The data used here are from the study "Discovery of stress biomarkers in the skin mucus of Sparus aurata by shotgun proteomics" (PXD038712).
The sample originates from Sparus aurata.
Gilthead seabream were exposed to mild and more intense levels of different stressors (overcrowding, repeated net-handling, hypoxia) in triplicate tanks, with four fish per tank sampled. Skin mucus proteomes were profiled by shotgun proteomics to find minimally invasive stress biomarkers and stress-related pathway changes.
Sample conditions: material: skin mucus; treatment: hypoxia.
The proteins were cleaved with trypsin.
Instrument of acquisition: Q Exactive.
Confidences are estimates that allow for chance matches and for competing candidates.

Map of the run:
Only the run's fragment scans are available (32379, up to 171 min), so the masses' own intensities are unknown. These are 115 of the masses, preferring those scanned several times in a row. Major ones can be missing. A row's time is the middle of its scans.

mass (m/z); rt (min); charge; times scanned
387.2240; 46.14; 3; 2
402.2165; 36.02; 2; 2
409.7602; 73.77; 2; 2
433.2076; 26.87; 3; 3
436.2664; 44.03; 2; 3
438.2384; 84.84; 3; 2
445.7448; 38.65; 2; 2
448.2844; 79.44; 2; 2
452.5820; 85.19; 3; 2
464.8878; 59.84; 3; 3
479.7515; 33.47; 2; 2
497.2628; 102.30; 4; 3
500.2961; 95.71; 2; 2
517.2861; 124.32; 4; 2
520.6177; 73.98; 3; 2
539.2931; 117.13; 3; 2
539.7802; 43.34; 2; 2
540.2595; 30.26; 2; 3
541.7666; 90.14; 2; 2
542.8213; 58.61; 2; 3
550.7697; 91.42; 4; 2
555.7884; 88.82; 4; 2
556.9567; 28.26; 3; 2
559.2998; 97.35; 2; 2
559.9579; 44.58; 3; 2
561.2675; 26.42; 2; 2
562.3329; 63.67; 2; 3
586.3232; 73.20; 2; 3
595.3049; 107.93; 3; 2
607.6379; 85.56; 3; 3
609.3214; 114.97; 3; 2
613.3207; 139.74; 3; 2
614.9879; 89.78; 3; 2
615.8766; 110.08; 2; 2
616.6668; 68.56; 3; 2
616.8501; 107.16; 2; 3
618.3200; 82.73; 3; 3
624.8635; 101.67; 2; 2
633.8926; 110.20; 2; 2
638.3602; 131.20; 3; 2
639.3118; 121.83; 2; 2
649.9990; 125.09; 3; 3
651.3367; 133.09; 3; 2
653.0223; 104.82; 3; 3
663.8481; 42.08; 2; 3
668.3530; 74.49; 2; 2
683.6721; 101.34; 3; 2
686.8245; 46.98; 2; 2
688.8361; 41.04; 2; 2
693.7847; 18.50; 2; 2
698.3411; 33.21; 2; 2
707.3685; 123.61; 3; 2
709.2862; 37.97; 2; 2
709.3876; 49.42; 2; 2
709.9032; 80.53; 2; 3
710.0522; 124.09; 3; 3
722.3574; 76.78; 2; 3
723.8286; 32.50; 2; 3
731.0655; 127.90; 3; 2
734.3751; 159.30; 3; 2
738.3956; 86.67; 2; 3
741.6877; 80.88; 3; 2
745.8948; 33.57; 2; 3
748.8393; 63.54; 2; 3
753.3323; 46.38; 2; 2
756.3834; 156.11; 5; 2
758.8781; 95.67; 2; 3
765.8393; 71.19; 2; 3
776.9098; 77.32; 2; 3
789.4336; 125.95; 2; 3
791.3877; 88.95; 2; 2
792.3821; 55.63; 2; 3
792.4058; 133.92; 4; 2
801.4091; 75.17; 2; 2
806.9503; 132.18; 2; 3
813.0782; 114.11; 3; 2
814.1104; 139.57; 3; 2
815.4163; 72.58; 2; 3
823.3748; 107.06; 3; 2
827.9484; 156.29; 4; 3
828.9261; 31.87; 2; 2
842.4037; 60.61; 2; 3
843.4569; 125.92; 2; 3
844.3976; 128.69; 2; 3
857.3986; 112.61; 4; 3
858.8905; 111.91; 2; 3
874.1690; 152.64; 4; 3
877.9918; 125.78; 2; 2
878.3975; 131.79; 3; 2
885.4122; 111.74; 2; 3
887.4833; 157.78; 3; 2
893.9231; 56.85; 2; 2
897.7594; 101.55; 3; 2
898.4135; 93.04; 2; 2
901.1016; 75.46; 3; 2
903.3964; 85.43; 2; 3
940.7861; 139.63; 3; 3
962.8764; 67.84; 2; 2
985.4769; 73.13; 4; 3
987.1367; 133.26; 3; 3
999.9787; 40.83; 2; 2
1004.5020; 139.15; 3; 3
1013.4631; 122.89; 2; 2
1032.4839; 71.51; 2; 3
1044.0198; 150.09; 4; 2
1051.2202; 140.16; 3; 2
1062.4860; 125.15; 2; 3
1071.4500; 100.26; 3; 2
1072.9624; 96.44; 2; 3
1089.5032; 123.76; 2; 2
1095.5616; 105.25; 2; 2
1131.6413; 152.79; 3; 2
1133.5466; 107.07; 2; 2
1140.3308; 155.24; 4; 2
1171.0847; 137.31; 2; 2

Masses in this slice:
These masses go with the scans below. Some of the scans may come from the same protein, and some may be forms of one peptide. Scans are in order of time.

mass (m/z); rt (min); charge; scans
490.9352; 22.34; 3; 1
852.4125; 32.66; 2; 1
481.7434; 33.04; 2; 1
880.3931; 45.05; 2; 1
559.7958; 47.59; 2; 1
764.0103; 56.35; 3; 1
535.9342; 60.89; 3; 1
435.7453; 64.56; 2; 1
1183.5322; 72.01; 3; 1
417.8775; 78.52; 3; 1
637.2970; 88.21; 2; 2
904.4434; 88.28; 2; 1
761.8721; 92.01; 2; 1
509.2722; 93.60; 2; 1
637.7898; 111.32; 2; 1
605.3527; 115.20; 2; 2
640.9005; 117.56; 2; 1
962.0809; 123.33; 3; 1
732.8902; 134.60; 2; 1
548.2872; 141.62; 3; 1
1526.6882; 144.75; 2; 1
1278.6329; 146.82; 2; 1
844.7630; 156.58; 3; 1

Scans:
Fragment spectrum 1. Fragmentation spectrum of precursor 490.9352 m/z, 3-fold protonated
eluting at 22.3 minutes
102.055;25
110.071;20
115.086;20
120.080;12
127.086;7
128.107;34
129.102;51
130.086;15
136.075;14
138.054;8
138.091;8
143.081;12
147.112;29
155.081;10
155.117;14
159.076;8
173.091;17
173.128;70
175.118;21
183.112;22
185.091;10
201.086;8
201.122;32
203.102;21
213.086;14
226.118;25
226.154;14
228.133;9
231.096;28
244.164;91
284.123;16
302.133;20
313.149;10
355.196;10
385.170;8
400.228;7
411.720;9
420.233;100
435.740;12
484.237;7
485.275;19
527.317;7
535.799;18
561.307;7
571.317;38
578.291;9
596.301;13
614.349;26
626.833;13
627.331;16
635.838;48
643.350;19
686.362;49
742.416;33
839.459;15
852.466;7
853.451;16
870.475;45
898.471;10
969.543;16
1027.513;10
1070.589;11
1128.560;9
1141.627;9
Fragment matches: 147.11 is y1+ +K, 244.16 is y2+ +P, 643.35 is y5+ +NRE, 742.42 is y6+ +V, 870.48 is y7+ +Q, 435.74 is y7++, 969.54 is y8+ +V, 485.28 is y8++, 1070.59 is y9+ +T, 535.80 is y9++, 1141.63 is y10+ +A, 571.32 is y10++, 635.84 is y11++ +E, 686.36 is y12++ +T, 201.12 is b2+ +VT, 129.10 is y1-H2O+, 130.09 is y1-NH3+, 226.15 is y2-H2O+, 355.20 is y3-H2O+, 852.47 is y7-H2O+, 853.45 is y7-NH3+, 626.83 is y11-H2O++, 627.33 is y11-NH3++, 183.11 is b2-H2O+, 484.24 is b5-H2O+, 173.13 is a2+, 155.08 is AT-H2O internal, 173.09 is AT internal, 201.09 is EA internal, 203.10 is TE-CO internal, 213.09 is TE-H2O internal, 228.13 is VQ internal, 231.10 is TE internal, 284.12 is TEA-H2O internal, 302.13 is TEA internal, 102.06 is imm E
Hits:
  VTEATVQVNREPK | firm
Source protein: Zinc finger CCCH domain-containing protein 14 (zc3h14, A0A671V9Q2)

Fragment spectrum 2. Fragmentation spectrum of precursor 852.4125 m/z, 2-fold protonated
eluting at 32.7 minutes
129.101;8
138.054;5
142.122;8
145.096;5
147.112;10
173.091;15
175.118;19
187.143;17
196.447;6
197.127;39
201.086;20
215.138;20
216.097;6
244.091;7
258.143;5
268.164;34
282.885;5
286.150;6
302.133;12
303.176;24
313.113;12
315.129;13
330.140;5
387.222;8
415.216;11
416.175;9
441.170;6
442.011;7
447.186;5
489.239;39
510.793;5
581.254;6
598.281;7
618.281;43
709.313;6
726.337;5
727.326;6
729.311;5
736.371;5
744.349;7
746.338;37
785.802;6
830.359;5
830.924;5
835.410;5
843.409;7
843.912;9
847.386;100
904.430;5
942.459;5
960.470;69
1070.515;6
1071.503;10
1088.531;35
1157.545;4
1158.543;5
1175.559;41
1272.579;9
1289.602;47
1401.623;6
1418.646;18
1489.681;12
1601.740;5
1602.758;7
Fragment matches: 175.12 is y1+ +R, 303.18 is y2+ +Q, 489.24 is y4+ +GE, 618.28 is y5+ +E, 746.34 is y6+ +Q, 847.39 is y7+ +T, 960.47 is y8+ +L, 1088.53 is y9+ +Q, 1175.56 is y10+ +S, 1289.60 is y11+ +N, 1418.65 is y12+ +E, 1489.68 is y13+ +A, 215.14 is b2+ +LT, 415.22 is b4+ +AE, 744.35 is b7+ +NSQ, 286.15 is y2-NH3+, 729.31 is y6-NH3+, 830.36 is y7-NH3+, 942.46 is y8-H2O+, 1070.52 is y9-H2O+, 1071.50 is y9-NH3+, 1157.55 is y10-H2O+, 1158.54 is y10-NH3+, 1272.58 is y11-NH3+, 197.13 is b2-H2O+, 268.16 is b3-H2O+, 598.28 is b6-H2O+, 726.34 is b7-H2O+, 727.33 is b7-NH3+, 187.14 is a2+, 387.22 is a4+, 843.41 is parent-H2O++, 145.10 is TA-CO internal, 173.09 is TA internal, 201.09 is AE internal, 216.10 is SQ internal, 244.09 is EN internal, 302.13 is TAE internal, 315.13 is AEN internal, 330.14 is NSQ internal, 416.18 is TAEN internal, 843.91 is parent-H2O++ 13C
Hits:
  LTAENSQLTQEGEQR | firm
Source protein: Si:ch211-220f16.2 (A0A671XRT6)

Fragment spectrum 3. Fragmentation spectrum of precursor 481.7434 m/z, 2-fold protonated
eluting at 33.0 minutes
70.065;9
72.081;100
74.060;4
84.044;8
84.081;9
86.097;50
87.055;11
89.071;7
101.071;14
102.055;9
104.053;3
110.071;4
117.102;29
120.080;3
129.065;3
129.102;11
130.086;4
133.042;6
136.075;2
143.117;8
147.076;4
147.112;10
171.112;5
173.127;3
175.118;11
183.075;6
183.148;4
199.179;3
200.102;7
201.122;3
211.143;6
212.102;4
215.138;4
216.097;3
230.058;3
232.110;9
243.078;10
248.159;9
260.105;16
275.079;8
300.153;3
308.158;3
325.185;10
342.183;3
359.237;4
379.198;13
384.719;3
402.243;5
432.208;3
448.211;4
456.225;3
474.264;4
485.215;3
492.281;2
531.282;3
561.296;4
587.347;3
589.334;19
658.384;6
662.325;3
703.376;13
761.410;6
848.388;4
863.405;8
Fragment matches: 147.11 is y1+ +K, 248.16 is y2+ +T, 379.20 is y3+ +M, 492.28 is y4+ +I, 589.33 is y5+ +P, 703.38 is y6+ +N, 863.41 is y7+ +C(cam), 432.21 is y7++, 260.11 is b2+ +VC(cam), 129.10 is y1-H2O+, 130.09 is y1-NH3+, 232.11 is a2+, 183.15 is PI-CO internal, 211.14 is PI internal, 212.10 is NP internal, 275.08 is C(cam)N internal, 325.19 is NPI internal, 342.18 is PIM internal, 456.23 is NPIM internal, 485.22 is C(cam)NPI internal, 70.07 is imm P, 72.08 is imm V, 74.06 is imm T, 84.08 is imm K-NH3, 86.10 is imm L/I, 87.06 is imm N, 104.05 is imm M, 133.04 is imm C(cam)
Hits:
  VC(cam)NPIMTK | firm
Source protein: a variant or close relative of Heat shock protein 8 (HSPA8, A0A671U983)

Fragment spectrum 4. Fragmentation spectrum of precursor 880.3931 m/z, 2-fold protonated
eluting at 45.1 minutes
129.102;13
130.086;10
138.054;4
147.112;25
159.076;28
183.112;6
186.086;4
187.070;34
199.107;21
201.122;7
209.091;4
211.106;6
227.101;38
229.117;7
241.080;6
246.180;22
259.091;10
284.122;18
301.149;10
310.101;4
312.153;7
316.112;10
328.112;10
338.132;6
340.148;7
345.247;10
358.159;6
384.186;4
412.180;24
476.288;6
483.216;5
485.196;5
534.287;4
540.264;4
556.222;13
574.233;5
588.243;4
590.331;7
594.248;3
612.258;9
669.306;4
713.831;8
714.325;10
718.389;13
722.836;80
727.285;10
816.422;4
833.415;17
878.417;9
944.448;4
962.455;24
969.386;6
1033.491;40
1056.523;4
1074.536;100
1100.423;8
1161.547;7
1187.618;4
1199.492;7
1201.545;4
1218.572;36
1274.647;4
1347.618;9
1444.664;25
Fragment matches: 147.11 is y1+ +K, 246.18 is y2+ +V, 345.25 is y3+ +V, 476.29 is y4+ +M, 590.33 is y5+ +N, 718.39 is y6+ +Q, 833.42 is y7+ +D, 962.46 is y8+ +E, 1033.49 is y9+ +A, 1161.55 is y10+ +Q, 1218.57 is y11+ +G, 1347.62 is y12+ +E, 1444.66 is y13+ +P, 722.84 is y13++, 187.07 is b2+ +DA, 316.11 is b3+ +E, 727.29 is b7+, 129.10 is y1-H2O+, 130.09 is y1-NH3+, 944.45 is y8-H2O+, 1201.55 is y11-NH3+, 713.83 is y13-H2O++, 714.33 is y13-NH3++, 159.08 is a2+, 186.09 is GQ internal, 199.11 is EP-CO internal, 209.09 is EP-H2O internal, 227.10 is EP internal, 284.12 is PEG internal, 412.18 is PEGQ internal, 483.22 is PEGQA internal, 612.26 is PEGQAE internal
Hits:
  DAEPEGQAEDQNMVVK | firm
Source protein: Zinc finger protein 185 with LIM domain (znf185, A0A671VRK1)
Another precursor seems to contribute: EVEESIPVTNESQTAK, charge 2, m/z 880.93; its peaks: 229.12 is b2+, 358.16 is b3+, 534.29 is y5+, 574.23 is b5+, 878.42 is y8+, 1074.54 is y10+, 1187.62 is y11+, 1274.65 is y12+

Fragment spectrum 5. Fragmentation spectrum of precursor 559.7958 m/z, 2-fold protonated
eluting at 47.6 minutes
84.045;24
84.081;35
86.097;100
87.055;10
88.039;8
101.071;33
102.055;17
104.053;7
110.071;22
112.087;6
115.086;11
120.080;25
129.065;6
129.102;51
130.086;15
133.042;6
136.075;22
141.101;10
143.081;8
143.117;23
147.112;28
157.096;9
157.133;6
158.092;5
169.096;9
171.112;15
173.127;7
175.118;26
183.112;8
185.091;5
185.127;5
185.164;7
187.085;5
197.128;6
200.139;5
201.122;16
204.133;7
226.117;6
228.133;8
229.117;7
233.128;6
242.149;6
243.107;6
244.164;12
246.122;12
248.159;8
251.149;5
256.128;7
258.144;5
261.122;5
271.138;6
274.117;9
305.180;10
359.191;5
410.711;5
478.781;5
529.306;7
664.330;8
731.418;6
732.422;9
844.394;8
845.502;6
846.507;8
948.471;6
Fragment matches: 147.11 is y1+ +K, 204.13 is y2+ +G, 305.18 is y3+ +T, 664.33 is y6+ +MEV, 129.10 is y1-H2O+, 130.09 is y1-NH3+, 258.14 is y5-H2O++, 84.05 is imm E-H2O, 84.08 is imm K-NH3, 86.10 is imm L/I, 87.06 is imm N, 101.07 is imm Q, 102.06 is imm E, 104.05 is imm M
Hits:
  VNQLMEVTGK | fair
  GLAGESGNKGTK | speculative
The evidence is split between these peptides.
Source protein: a variant or close relative of Ubiquitin associated protein 2b (LOC115581831, A0A671VN86), if the peptide is right

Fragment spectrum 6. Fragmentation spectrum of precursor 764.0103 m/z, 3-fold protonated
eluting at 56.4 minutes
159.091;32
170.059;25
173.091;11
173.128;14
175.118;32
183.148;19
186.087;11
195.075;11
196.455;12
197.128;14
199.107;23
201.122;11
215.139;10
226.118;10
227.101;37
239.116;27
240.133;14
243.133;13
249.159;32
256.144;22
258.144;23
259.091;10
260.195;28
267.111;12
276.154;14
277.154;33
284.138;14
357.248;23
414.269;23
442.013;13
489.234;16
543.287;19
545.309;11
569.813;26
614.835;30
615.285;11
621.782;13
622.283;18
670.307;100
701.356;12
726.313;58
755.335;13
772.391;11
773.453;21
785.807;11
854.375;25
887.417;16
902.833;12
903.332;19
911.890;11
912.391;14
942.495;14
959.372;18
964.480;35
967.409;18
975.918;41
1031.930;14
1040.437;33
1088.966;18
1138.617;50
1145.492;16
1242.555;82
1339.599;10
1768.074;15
Fragment matches: 260.20 is y2+ +LK, 854.38 is y14++, 911.89 is y15++ +D, 975.92 is y16++ +Q, 1040.44 is y17++ +E, 1088.97 is y18++ +P, 726.31 is y18+++, 959.37 is b16++, 967.41 is y16-NH3++, 1031.93 is y17-NH3++, 622.28 is b6-H2O+, 183.15 is a2+, 912.39 is y15++ 13C
Hits:
  LPEQDGRDC(cam)ESDQEEEILK | good
Source protein: non-specific serine/threonine protein kinase (DAPK2, A0A671UJ95)

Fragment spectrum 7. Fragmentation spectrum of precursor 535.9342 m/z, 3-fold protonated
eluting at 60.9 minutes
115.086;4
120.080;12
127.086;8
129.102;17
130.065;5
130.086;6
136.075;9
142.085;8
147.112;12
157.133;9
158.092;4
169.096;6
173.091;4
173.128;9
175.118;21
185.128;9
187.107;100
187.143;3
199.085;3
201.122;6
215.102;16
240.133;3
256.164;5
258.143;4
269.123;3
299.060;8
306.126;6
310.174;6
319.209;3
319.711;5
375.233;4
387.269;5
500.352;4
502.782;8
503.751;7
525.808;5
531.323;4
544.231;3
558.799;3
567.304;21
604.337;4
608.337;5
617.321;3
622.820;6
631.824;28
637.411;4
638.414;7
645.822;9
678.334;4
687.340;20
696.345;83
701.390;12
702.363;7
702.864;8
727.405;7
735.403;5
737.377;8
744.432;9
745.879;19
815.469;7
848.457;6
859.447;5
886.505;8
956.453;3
Fragment matches: 175.12 is y1+ +R, 375.23 is y3+ +LS, 604.34 is y5+ +TQ, 701.39 is y6+ +P, 848.46 is y7+ +F, 502.78 is y8++ +R, 567.30 is y9++ +E, 631.82 is y10++ +E, 696.35 is y11++ +E, 745.88 is y12++ +V, 215.10 is b2+ +DV, 158.09 is y1-NH3+, 622.82 is y10-H2O++, 687.34 is y11-H2O++, 187.11 is a2+, 173.13 is LS-CO internal, 201.12 is LS internal, 544.23 is EEER internal, 120.08 is imm F
Hits:
  DVEEERFPTQLSR | firm
Source protein: WD40 repeat-containing protein SMU1 (SMU1, A0A671UDJ6)

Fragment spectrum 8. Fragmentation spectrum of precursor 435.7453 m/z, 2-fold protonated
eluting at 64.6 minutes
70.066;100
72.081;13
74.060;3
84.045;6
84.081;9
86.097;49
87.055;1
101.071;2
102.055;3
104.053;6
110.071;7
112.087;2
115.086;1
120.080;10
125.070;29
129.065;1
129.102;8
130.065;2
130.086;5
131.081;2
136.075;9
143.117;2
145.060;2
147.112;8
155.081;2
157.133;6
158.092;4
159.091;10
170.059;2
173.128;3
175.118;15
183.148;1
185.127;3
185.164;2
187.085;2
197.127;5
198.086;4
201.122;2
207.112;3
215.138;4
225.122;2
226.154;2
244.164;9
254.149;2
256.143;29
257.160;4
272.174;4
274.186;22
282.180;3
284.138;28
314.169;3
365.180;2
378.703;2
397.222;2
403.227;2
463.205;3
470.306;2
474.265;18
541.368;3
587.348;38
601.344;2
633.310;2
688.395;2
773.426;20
Fragment matches: 175.12 is y1+ +R, 274.19 is y2+ +V, 403.23 is y3+ +E, 474.27 is y4+ +A, 587.35 is y5+ +I, 773.43 is y6+ +W, 284.14 is b2+ +PW, 397.22 is b3+ +I, 158.09 is y1-NH3+, 257.16 is y2-NH3+, 378.70 is y6-NH3++, 256.14 is a2+, 157.13 is IA-CO internal, 185.13 is IA internal, 314.17 is IAE internal, 70.07 is imm P, 72.08 is imm V, 84.05 is imm E-H2O, 86.10 is imm L/I, 102.06 is imm E, 112.09 is imm R-NH3, 159.09 is imm W
Hits:
  PWIAEVR | firm
Source protein: Zinc finger protein 185 with LIM domain (znf185, A0A671VRK1)

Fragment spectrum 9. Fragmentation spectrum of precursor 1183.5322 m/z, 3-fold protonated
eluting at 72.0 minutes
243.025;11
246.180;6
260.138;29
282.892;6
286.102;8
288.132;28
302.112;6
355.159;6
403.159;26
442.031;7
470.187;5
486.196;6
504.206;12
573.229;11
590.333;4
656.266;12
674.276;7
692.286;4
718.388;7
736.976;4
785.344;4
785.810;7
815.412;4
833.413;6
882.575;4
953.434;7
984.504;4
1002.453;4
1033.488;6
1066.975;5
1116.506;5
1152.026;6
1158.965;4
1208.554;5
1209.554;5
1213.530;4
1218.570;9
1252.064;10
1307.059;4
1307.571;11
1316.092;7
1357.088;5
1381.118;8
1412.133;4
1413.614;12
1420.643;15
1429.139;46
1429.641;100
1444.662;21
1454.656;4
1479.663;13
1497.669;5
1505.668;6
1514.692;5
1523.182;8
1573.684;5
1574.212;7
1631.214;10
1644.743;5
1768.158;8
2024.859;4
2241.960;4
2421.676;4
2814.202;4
Against scan 4, this peptide measures about 1788.80 Da heavier. Shared peaks include scan 4's y2+, y5+, y6+, y7+, y9+, y11+ and y13+.
Fragment matches: 246.18 is y2+ +VK, 590.33 is y5+ +NMV, 718.39 is y6+ +Q, 833.41 is y7+ +D, 1033.49 is y9+ +AE, 1218.57 is y11+ +GQ, 1444.66 is y13+ +PE, 1644.74 is y15+ +AE, 1208.55 is y22++, 1252.06 is y23++ +S, 1316.09 is y24++ +Q, 1429.14 is y26++ +PE, 1479.66 is y27++ +T, 1523.18 is y28++ +S, 1631.21 is y30++ +DT, 288.13 is b2+ +TW, 403.16 is b3+ +D, 504.21 is b4+ +T, 692.29 is b6+ +ST, 1307.57 is y24-NH3++, 486.20 is b4-H2O+, 573.23 is b5-H2O+, 674.28 is b6-H2O+, 260.14 is a2+, 302.11 is WD internal, 355.16 is PEQ internal, 1429.64 is y26++ 13C
Hits:
  TWDTSTPEQSNAVESRDAEPEGQAEDQNMVVK | firm
Source protein: Zinc finger protein 185 with LIM domain (znf185, A0A671VRK1)

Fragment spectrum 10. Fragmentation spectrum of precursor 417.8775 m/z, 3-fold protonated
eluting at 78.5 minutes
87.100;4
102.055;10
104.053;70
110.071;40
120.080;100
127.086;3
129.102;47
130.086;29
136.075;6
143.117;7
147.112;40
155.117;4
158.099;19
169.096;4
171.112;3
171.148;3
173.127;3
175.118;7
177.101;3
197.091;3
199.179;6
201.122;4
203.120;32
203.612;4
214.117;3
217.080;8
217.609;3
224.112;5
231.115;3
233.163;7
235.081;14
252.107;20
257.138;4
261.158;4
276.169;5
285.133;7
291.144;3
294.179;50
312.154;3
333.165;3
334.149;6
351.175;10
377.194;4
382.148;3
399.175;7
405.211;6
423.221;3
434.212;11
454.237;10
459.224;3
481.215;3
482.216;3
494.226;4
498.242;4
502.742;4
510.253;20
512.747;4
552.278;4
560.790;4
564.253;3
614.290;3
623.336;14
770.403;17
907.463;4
Fragment matches: 147.11 is y1+ +K, 294.18 is y2+ +F, 423.22 is y3+ +E, 510.25 is y4+ +S, 623.34 is y5+ +I, 770.40 is y6+ +F, 907.46 is y7+ +H, 454.24 is y7++, 560.79 is y9++ +VN, 231.12 is b2+ +MV, 482.22 is b4+ +NH, 129.10 is y1-H2O+, 130.09 is y1-NH3+, 276.17 is y2-H2O+, 405.21 is y3-H2O+, 377.19 is y6-NH3++, 502.74 is y8-NH3++, 552.28 is y9-NH3++, 203.12 is a2+, 173.13 is IS-CO internal, 201.12 is IS internal, 214.12 is VN internal, 217.08 is SE internal, 224.11 is NH-CO internal, 233.16 is FI-CO internal, 252.11 is NH internal, 257.14 is HF-CO internal, 261.16 is FI internal, 285.13 is HF internal, 351.18 is VNH internal, 399.18 is NHF internal, 498.24 is VNHF internal, 102.06 is imm E, 104.05 is imm M, 110.07 is imm H, 120.08 is imm F
Hits:
  MVNHFISEFK | firm
Source protein: a variant or close relative of Heat shock protein 8 (HSPA8, A0A671U983)

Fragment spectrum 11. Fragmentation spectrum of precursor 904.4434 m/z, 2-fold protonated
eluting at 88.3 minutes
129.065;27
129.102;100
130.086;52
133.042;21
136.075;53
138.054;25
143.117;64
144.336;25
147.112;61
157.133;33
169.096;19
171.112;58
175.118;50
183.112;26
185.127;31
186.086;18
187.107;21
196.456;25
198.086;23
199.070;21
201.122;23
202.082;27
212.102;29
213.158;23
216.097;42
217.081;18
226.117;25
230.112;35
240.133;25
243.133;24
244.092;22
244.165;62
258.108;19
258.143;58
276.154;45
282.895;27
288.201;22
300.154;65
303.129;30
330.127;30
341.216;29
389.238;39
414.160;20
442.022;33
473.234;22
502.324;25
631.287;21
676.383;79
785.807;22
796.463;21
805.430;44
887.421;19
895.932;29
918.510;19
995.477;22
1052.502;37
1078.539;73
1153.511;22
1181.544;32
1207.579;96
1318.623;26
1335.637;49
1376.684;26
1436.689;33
Fragment matches: 147.11 is y1+ +K, 276.15 is y2+ +E, 389.24 is y3+ +I, 502.32 is y4+ +L, 676.38 is y6+ +SS, 805.43 is y7+ +E, 918.51 is y8+ +L, 1078.54 is y9+ +C(cam), 1207.58 is y10+ +E, 1335.64 is y11+ +Q, 1436.69 is y12+ +T, 171.11 is b2+ +GL, 258.14 is b3+ +S, 473.23 is b5+ +NT, 129.10 is y1-H2O+, 130.09 is y1-NH3+, 1318.62 is y11-NH3+, 240.13 is b3-H2O+, 143.12 is a2+, 895.93 is parent-NH3++, 183.11 is LS-H2O internal, 198.09 is NT-H2O internal, 199.07 is ES-H2O internal, 201.12 is LS internal, 202.08 is SN internal, 212.10 is TQ-H2O internal, 216.10 is NT internal, 217.08 is ES internal, 230.11 is TQ internal, 243.13 is LE internal, 258.11 is QE internal, 303.13 is SNT internal, 133.04 is imm C(cam)
Hits:
  GLSNTQEC(cam)LESSLIEK | firm
Source protein: Si:ch211-220f16.2 (A0A671XRT6)

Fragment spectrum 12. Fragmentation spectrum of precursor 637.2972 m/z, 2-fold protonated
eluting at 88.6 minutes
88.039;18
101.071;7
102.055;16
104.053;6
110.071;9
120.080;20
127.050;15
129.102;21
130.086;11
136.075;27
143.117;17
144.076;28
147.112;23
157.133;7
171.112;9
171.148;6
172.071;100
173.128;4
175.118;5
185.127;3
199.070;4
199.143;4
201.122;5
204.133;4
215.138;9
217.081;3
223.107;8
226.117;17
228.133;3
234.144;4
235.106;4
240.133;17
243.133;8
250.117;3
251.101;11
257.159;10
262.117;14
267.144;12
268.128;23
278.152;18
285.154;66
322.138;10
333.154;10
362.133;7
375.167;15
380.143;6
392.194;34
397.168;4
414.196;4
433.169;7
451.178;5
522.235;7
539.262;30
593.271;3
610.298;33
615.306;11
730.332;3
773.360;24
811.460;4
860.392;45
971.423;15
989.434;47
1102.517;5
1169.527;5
Fragment matches: 147.11 is y1+ +K, 278.15 is y2+ +M, 392.19 is y3+ +N, 539.26 is y4+ +F, 610.30 is y5+ +A, 773.36 is y6+ +Y, 860.39 is y7+ +S, 989.43 is y8+ +E, 1102.52 is y9+ +L, 172.07 is b2+ +NG, 285.15 is b3+ +L, 414.20 is b4+ +E, 129.10 is y1-H2O+, 130.09 is y1-NH3+, 375.17 is y3-NH3+, 522.24 is y4-NH3+, 593.27 is y5-NH3+, 971.42 is y8-H2O+, 267.14 is b3-H2O+, 268.13 is b3-NH3+, 397.17 is b4-NH3+, 144.08 is a2+, 257.16 is a3+, 143.12 is GL-CO internal, 171.11 is GL internal, 199.07 is ES-H2O internal, 215.14 is LE-CO internal, 217.08 is ES internal, 223.11 is SY-CO internal, 235.11 is YA internal, 243.13 is LE internal, 251.10 is SY internal, 262.12 is FN internal, 322.14 is SYA internal, 333.15 is AFN internal, 362.13 is ESY-H2O internal, 380.14 is ESY internal, 451.18 is ESYA internal, 102.06 is imm E, 104.05 is imm M, 120.08 is imm F, 136.08 is imm Y
Hits:
  NGLESYAFNMK | firm
Source protein: Heat shock protein 8 (HSPA8, A0A671U983)

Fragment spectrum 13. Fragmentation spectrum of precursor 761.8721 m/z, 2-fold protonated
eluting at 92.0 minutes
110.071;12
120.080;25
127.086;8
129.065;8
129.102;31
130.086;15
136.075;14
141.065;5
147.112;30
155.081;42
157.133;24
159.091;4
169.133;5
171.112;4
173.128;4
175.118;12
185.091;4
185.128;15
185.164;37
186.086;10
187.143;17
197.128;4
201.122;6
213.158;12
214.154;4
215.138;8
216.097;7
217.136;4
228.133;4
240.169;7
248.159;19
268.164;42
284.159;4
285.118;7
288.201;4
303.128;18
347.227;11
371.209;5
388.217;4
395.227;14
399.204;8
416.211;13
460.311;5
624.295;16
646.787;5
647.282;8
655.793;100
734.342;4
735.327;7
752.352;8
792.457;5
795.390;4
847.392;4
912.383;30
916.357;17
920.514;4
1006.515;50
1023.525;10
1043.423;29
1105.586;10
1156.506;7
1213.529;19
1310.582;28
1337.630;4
Fragment matches: 147.11 is y1+ +K, 248.16 is y2+ +T, 395.23 is y3+ +F, 624.30 is y6+ +GGD, 752.35 is y7+ +Q, 912.38 is y8+ +C(cam), 1043.42 is y9+ +M, 1156.51 is y10+ +L, 1213.53 is y11+ +G, 1310.58 is y12+ +P, 655.79 is y12++, 213.16 is b2+ +VI, 129.10 is y1-H2O+, 130.09 is y1-NH3+, 734.34 is y7-H2O+, 735.33 is y7-NH3+, 646.79 is y12-H2O++, 647.28 is y12-NH3++, 185.16 is a2+, 127.09 is PG-CO internal, 155.08 is PG internal, 171.11 is GL internal, 186.09 is QG internal, 268.16 is IPG internal, 399.20 is PGLM internal, 120.08 is imm F
Hits:
  VIPGLMC(cam)QGGDFTK | firm
Source protein: Peptidyl-prolyl cis-trans isomerase (A0A671YKH2)
Another precursor seems to contribute: SSQIVPEYTVELR, charge 2, m/z 760.90; its peaks: 175.12 is y1+, 288.20 is y2+, 303.13 is b3+, 416.21 is b4+, 1006.52 is y8+, 1105.59 is y9+

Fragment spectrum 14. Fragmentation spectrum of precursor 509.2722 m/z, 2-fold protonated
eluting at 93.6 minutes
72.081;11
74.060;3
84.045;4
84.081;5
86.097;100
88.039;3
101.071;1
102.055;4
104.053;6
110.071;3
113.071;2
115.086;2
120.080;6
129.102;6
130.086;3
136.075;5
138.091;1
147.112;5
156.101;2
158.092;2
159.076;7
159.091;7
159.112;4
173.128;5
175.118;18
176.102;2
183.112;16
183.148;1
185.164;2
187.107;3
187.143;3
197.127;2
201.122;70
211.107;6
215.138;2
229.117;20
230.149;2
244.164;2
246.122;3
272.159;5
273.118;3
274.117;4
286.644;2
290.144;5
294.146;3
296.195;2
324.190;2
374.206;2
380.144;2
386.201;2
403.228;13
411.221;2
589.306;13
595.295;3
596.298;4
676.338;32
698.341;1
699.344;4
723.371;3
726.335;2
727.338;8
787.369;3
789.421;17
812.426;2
Fragment matches: 175.12 is y1+ +R, 290.14 is y2+ +D, 403.23 is y3+ +L, 589.31 is y4+ +W, 676.34 is y5+ +S, 789.42 is y6+ +I, 229.12 is b2+ +EV, 158.09 is y1-NH3+, 273.12 is y2-NH3+, 386.20 is y3-NH3+, 286.64 is y4-NH3++, 211.11 is b2-H2O+, 324.19 is b3-H2O+, 411.22 is b4-H2O+, 102.06 is a1+, 201.12 is a2+, 246.12 is SW-CO internal, 274.12 is SW internal, 72.08 is imm V, 84.05 is imm E-H2O, 86.10 is imm L/I, 88.04 is imm D, 159.09 is imm W
Hits:
  EVISWLDR | firm
Source protein: a variant or close relative of Heat shock protein 8 (HSPA8, A0A671U983)

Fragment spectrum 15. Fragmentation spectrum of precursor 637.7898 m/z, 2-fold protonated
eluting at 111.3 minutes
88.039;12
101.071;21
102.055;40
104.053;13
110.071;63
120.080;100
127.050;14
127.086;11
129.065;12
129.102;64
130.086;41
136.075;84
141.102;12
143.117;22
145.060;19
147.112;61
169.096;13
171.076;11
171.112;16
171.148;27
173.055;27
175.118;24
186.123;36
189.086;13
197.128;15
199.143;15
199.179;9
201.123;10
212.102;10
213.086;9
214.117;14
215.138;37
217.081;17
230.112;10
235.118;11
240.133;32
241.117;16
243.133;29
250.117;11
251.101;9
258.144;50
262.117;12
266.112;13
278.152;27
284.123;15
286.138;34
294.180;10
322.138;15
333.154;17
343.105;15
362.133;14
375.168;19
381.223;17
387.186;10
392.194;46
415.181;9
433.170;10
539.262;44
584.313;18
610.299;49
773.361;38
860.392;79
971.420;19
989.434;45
Compared with scan 12, this peptide measures about 0.99 Da heavier. Recurring here: scan 12's y1+, y2+, y3+, y4+, y5+, y6+, y7+ and y8+. Moved by the same mass: scan 12's b2+ to 173.06, b3+ to 286.14, b4+ to 415.18.
Fragment matches: 147.11 is y1+ +K, 278.15 is y2+ +M, 392.19 is y3+ +N, 539.26 is y4+ +F, 610.30 is y5+ +A, 773.36 is y6+ +Y, 387.19 is y6++, 860.39 is y7+ +S, 989.43 is y8+ +E, 173.06 is b2+ +N(deam)G, 286.14 is b3+ +L, 415.18 is b4+ +E, 129.10 is y1-H2O+, 130.09 is y1-NH3+, 375.17 is y3-NH3+, 971.42 is y8-H2O+, 88.04 is a1+, 145.06 is a2+, 258.14 is a3+, 143.12 is GL-CO internal, 171.11 is GL internal, 189.09 is ES-CO internal, 215.14 is LE-CO internal, 217.08 is ES internal, 243.13 is LE internal, 251.10 is SY internal, 262.12 is FN internal, 322.14 is SYA internal, 333.15 is AFN internal, 102.06 is imm E, 104.05 is imm M, 120.08 is imm F, 136.08 is imm Y
Hits:
  N(deam)GLESYAFNMK | firm
Source protein: Heat shock protein 8 (HSPA8, A0A671U983)

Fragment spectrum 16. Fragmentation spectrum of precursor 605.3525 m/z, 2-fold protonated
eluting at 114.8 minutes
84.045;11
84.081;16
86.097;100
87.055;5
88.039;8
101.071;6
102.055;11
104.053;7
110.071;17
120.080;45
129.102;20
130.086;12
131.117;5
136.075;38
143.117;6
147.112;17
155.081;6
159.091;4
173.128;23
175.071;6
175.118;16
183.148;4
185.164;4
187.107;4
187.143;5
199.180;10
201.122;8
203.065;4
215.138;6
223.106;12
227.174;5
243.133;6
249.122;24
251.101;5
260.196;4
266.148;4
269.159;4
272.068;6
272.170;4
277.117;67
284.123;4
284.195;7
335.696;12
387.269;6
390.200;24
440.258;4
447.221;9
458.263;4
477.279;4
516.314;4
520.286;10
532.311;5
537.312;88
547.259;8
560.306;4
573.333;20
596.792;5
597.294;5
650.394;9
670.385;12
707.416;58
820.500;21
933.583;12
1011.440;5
Fragment matches: 175.12 is y1+ +R, 272.17 is y2+ +P, 440.26 is y4+ +PA, 537.31 is y5+ +P, 269.16 is y5++, 650.39 is y6+ +I, 707.42 is y7+ +G, 820.50 is y8+ +I, 933.58 is y9+ +L, 277.12 is b2+ +FE, 390.20 is b3+ +L, 560.31 is b5+ +IG, 520.29 is y5-NH3+, 249.12 is a2+, 532.31 is a5+, 199.18 is LI-CO internal, 215.14 is EL-CO internal, 227.17 is LI internal, 243.13 is EL internal, 266.15 is PPA internal, 284.20 is LIG internal, 84.05 is imm E-H2O, 86.10 is imm L/I, 102.06 is imm E, 120.08 is imm F
Hits:
  FELIGIPPAPR | firm
Source protein: a variant or close relative of Heat shock protein 8 (HSPA8, A0A671U983)
Another precursor seems to contribute: DSPLEHHLYVVSYDSPGEIVR, charge 4, m/z 603.80; its peaks: 203.07 is b2+, 387.27 is y3+, 516.31 is y4+, 573.33 is y5+, 670.39 is y6+

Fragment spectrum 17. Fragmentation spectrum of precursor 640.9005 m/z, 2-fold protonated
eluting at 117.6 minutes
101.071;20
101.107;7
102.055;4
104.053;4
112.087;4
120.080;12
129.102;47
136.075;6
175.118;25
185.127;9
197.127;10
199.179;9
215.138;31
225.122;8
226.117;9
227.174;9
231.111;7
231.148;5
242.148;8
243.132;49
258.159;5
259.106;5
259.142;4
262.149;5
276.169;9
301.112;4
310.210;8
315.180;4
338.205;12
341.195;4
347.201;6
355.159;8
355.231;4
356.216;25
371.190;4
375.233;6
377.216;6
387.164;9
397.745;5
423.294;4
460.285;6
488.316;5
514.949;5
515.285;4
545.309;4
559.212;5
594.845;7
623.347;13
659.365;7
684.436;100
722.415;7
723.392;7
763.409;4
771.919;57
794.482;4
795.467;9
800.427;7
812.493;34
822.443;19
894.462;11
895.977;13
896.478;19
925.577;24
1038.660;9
Fragment matches: 175.12 is y1+ +R, 262.15 is y2+ +S, 375.23 is y3+ +I, 488.32 is y4+ +I, 684.44 is y6+ +PV, 812.49 is y7+ +Q, 925.58 is y8+ +L, 1038.66 is y9+ +L, 243.13 is b2+ +EL, 356.22 is b3+ +L, 794.48 is y7-H2O+, 795.47 is y7-NH3+, 397.75 is y7-H2O++, 225.12 is b2-H2O+, 338.21 is b3-H2O+, 102.06 is a1+, 215.14 is a2+, 197.13 is PV internal, 199.18 is LL-CO internal, 226.12 is QP internal, 227.17 is LL internal, 242.15 is LQ internal, 310.21 is PVI internal, 355.23 is LLQ internal, 423.29 is PVII internal, 101.07 is imm Q, 112.09 is imm R-NH3
Hits:
  ELLLQPVIISR | firm
Source protein: a variant or close relative of Actin-related protein 2/3 complex subunit 4 (ARPC4, A0A671TKT9)

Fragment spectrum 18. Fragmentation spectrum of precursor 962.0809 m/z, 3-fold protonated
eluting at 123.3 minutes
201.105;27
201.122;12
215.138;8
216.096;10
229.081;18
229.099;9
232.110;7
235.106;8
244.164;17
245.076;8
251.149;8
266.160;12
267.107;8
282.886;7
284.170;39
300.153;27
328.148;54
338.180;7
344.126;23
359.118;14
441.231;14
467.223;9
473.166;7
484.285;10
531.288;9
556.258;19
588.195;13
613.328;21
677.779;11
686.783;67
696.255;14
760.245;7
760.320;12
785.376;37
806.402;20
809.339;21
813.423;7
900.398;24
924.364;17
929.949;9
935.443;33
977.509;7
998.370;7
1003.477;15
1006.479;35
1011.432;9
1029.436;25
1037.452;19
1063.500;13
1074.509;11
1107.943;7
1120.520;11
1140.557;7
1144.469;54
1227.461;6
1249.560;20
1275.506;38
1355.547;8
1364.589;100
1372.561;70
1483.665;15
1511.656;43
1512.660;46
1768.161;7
Fragment matches: no assignments
Hits: not identified

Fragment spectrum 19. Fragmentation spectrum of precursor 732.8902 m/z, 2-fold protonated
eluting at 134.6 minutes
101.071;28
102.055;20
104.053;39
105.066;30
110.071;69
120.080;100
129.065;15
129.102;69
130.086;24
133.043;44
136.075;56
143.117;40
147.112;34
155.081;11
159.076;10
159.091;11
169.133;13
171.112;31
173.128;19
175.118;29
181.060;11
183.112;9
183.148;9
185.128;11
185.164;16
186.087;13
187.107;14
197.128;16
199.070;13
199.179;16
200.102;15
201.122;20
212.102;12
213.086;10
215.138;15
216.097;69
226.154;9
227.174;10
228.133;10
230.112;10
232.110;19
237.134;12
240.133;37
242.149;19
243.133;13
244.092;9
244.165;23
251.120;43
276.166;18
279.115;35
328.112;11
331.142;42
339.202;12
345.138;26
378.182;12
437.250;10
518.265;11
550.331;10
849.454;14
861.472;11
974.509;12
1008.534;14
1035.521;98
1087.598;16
Fragment matches: 147.11 is y1+ +K, 974.51 is y8+, 1087.60 is y9+ +L, 279.12 is b2+ +MF, 378.18 is b3+ +V, 129.10 is y1-H2O+, 130.09 is y1-NH3+, 251.12 is a2+, 101.07 is imm Q, 102.06 is imm E, 104.05 is imm M, 120.08 is imm F
Hits:
  MFVLNELIQTEK | good
Source protein: non-specific serine/threonine protein kinase (KALRN, A0A671Z3I1)

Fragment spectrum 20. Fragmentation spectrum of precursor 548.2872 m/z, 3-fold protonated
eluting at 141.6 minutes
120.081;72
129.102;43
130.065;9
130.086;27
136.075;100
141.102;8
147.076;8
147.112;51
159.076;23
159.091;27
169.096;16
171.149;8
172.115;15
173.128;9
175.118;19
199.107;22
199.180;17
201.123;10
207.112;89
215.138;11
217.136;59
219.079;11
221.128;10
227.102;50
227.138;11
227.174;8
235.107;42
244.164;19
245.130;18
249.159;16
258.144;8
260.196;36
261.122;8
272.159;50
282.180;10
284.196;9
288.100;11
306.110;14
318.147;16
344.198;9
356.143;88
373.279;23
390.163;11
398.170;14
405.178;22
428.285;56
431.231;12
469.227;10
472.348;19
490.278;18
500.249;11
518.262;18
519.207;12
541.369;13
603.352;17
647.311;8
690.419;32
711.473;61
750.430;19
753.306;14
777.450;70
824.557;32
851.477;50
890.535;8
Fragment matches: 147.11 is y1+ +K, 260.20 is y2+ +I, 373.28 is y3+ +L, 472.35 is y4+ +V, 690.42 is y6+ +SM, 777.45 is y7+ +S, 890.54 is y8+ +I, 235.11 is b2+ +SF, 398.17 is b3+ +Y, 753.31 is b6+ +PEE, 129.10 is y1-H2O+, 130.09 is y1-NH3+, 207.11 is a2+, 288.10 is SSM-H2O internal, 306.11 is SSM internal, 318.15 is SMV internal, 344.20 is MVL internal, 356.14 is PEE internal, 390.16 is YPE internal, 405.18 is SSMV internal, 431.23 is SMVL internal, 469.23 is PEEI internal, 519.21 is YPEE internal, 120.08 is imm F, 136.08 is imm Y
Hits:
  SFYPEEISSMVLIK | firm
Source protein: a variant or close relative of Heat shock protein 8 (HSPA8, A0A671U983)

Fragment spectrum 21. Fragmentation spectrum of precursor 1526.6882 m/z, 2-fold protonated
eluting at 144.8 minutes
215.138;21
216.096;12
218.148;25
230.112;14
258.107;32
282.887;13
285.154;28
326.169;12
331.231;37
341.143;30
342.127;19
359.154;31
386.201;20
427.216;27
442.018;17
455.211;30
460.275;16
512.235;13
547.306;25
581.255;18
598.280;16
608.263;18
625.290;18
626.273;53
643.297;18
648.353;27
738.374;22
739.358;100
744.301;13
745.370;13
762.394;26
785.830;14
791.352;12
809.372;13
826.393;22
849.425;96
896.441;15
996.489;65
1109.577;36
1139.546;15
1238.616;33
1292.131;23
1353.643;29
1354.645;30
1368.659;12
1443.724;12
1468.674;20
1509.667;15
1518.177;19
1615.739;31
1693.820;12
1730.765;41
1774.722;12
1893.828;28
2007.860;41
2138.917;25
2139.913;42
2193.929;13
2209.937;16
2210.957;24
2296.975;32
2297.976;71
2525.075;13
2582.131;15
Fragment matches: 218.15 is y2+ +AK, 331.23 is y3+ +L, 460.28 is y4+ +E, 547.31 is y5+ +S, 648.35 is y6+ +T, 762.39 is y7+ +N, 849.43 is y8+ +S, 996.49 is y9+ +F, 1109.58 is y10+ +L, 1238.62 is y11+ +E, 1353.64 is y12+ +D, 1468.67 is y13+ +D, 1615.74 is y14+ +F, 1730.77 is y15+ +D, 1893.83 is y16+ +Y, 2007.86 is y17+ +N, 2138.92 is y18+ +M, 2209.94 is y19+ +A, 2296.98 is y20+ +S, 258.11 is b2+ +QE, 359.15 is b3+ +T, 643.30 is b6+ +LGN, 745.37 is y7-NH3+, 341.14 is b3-H2O+, 342.13 is b3-NH3+, 455.21 is b4-NH3+, 512.24 is b5-NH3+, 625.29 is b6-H2O+, 626.27 is b6-NH3+, 738.37 is b7-H2O+, 739.36 is b7-NH3+, 826.39 is b8-NH3+, 896.44 is b9-H2O+, 230.11 is a2+, 1518.18 is parent-NH3++, 215.14 is TL internal, 216.10 is NT internal, 285.15 is LGN internal, 386.20 is TLGN internal, 1354.65 is y12+ 13C, 2139.91 is y18+ 13C, 2210.96 is y19+ 13C, 2297.98 is y20+ 13C
Hits:
  QETLGNISAMNYDFDDELFSNTSELAK | firm
Source protein: non-specific serine/threonine protein kinase (DAPK2, A0A671UJ95)

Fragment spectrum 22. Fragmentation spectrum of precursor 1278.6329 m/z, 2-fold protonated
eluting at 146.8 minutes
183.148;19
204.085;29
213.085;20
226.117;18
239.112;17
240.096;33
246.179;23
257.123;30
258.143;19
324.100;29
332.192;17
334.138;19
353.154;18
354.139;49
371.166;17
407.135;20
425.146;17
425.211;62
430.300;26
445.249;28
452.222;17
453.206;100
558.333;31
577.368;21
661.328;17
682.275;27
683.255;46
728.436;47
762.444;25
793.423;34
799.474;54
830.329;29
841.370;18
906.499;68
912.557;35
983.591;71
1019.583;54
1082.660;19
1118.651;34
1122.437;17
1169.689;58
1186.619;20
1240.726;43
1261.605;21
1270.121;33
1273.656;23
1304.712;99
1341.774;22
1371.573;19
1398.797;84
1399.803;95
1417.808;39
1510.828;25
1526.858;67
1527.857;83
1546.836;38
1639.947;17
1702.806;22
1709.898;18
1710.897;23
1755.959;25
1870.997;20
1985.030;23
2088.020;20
Fragment matches: 246.18 is y2+ +VK, 430.30 is y4+ +AI, 577.37 is y5+ +F, 762.44 is y7+ +GQ, 906.50 is y9+ +GS, 1019.58 is y10+ +L, 1118.65 is y11+ +V, 1304.71 is y13+ +GE, 1417.81 is y14+ +I, 1546.84 is y15+ +E, 1709.90 is y16+ +Y, 257.12 is b2+ +QQ, 371.17 is b3+ +N, 239.11 is b2-H2O+, 240.10 is b2-NH3+, 353.15 is b3-H2O+, 354.14 is b3-NH3+, 452.22 is b4-H2O+, 453.21 is b4-NH3+, 682.28 is b6-H2O+, 683.26 is b6-NH3+, 830.33 is b7-NH3+, 1122.44 is b9-NH3+, 1270.12 is parent-NH3++, 258.14 is LGS internal, 332.19 is FAI internal, 1710.90 is y16+ 13C
Hits:
  QQNVDDFYEIGEVLGSGQFAIVK | firm
Source protein: non-specific serine/threonine protein kinase (DAPK2, A0A671UJ95)

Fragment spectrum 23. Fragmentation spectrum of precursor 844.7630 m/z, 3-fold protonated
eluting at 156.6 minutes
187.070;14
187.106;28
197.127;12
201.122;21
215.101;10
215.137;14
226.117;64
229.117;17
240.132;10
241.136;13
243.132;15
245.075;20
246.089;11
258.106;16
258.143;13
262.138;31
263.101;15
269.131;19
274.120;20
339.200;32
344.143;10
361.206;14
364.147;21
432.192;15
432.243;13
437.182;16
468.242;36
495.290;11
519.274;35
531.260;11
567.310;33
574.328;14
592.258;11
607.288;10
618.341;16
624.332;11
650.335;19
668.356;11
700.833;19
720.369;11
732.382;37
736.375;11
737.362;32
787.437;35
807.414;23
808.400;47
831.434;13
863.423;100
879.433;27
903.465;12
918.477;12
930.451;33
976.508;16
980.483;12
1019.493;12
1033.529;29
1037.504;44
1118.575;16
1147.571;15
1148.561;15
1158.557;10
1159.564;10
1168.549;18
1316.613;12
Fragment matches: 262.14 is y2+ +DK, 361.21 is y3+ +V, 432.24 is y4+ +A, 519.27 is y5+ +S, 618.34 is y6+ +V, 732.38 is y7+ +N, 863.42 is y8+ +M, 976.51 is y9+ +I, 1033.53 is y10+ +G, 1147.57 is y11+ +N, 1019.49 is y19++, 495.29 is b5+, 624.33 is b6+ +E, 1316.61 is y13-NH3+, 807.41 is b8-NH3+, 240.13 is VSA-H2O internal, 258.14 is VSA internal, 339.20 is PQI internal, 344.14 is DID internal, 364.15 is TFD internal, 468.24 is PQIE internal, 567.31 is PQIEV internal, 668.36 is PQIEVT internal
Hits:
  GVPQIEVTFDIDANGIMNVSAVDK | firm
Source protein: Heat shock protein 8 (HSPA8, A0A671U983)

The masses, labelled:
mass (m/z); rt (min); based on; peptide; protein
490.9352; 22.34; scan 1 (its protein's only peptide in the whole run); VTEATVQVNREPK; zc3h14 (rests on one peptide)
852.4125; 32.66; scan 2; LTAENSQLTQEGEQR; Si:ch211-220f16.2 (A0A671XRT6)
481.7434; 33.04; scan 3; VC(cam)NPIMTK; a variant or close relative of HSPA8
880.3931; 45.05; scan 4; DAEPEGQAEDQNMVVK; znf185
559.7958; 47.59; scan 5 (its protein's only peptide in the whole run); VNQLMEVTGK (uncertain); a variant or close relative of Ubiquitin associated protein 2b (A0A671VN86), if the peptide is right (rests on one peptide)
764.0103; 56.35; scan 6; LPEQDGRDC(cam)ESDQEEEILK; DAPK2
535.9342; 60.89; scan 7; DVEEERFPTQLSR; SMU1
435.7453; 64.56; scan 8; PWIAEVR; znf185
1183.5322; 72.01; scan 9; TWDTSTPEQSNAVESRDAEPEGQAEDQNMVVK; znf185
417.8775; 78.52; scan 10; MVNHFISEFK; a variant or close relative of HSPA8
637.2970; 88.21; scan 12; NGLESYAFNMK; HSPA8
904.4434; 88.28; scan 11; GLSNTQEC(cam)LESSLIEK; Si:ch211-220f16.2 (A0A671XRT6)
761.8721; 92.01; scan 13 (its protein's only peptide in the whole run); VIPGLMC(cam)QGGDFTK; Peptidyl-prolyl cis-trans isomerase (A0A671YKH2) (rests on one peptide)
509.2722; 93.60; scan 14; EVISWLDR; a variant or close relative of HSPA8
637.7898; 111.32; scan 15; N(deam)GLESYAFNMK; HSPA8
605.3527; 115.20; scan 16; FELIGIPPAPR; a variant or close relative of HSPA8
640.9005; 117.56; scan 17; ELLLQPVIISR; a variant or close relative of ARPC4
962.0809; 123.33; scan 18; not assigned; -
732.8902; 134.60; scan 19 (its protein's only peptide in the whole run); MFVLNELIQTEK; KALRN (rests on one peptide)
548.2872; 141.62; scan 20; SFYPEEISSMVLIK; a variant or close relative of HSPA8
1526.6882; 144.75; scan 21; QETLGNISAMNYDFDDELFSNTSELAK; DAPK2
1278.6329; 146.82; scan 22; QQNVDDFYEIGEVLGSGQFAIVK; DAPK2
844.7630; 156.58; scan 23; GVPQIEVTFDIDANGIMNVSAVDK; HSPA8

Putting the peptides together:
- Scans 2 and 11: 2 peptides of Si:ch211-220f16.2 (A0A671XRT6). These scans cover residues 456-471 and 1199-1213 of its 1755 residues.
- Scans 3, 10, 12, 14, 15, 16, 20 and 23: 7 peptides of Heat shock protein 8 (HSPA8, A0A671U983) or of its close relatives.
- Scans 4, 8 and 9: 3 peptides of Zinc finger protein 185 with LIM domain (znf185, A0A671VRK1). These scans cover residues 42-48 and 902-933 of its 1139 residues.
- Scans 6, 21 and 22: 3 peptides of non-specific serine/threonine protein kinase (DAPK2, A0A671UJ95). These scans cover residues 18-40, 235-261 and 340-358 of its 370 residues.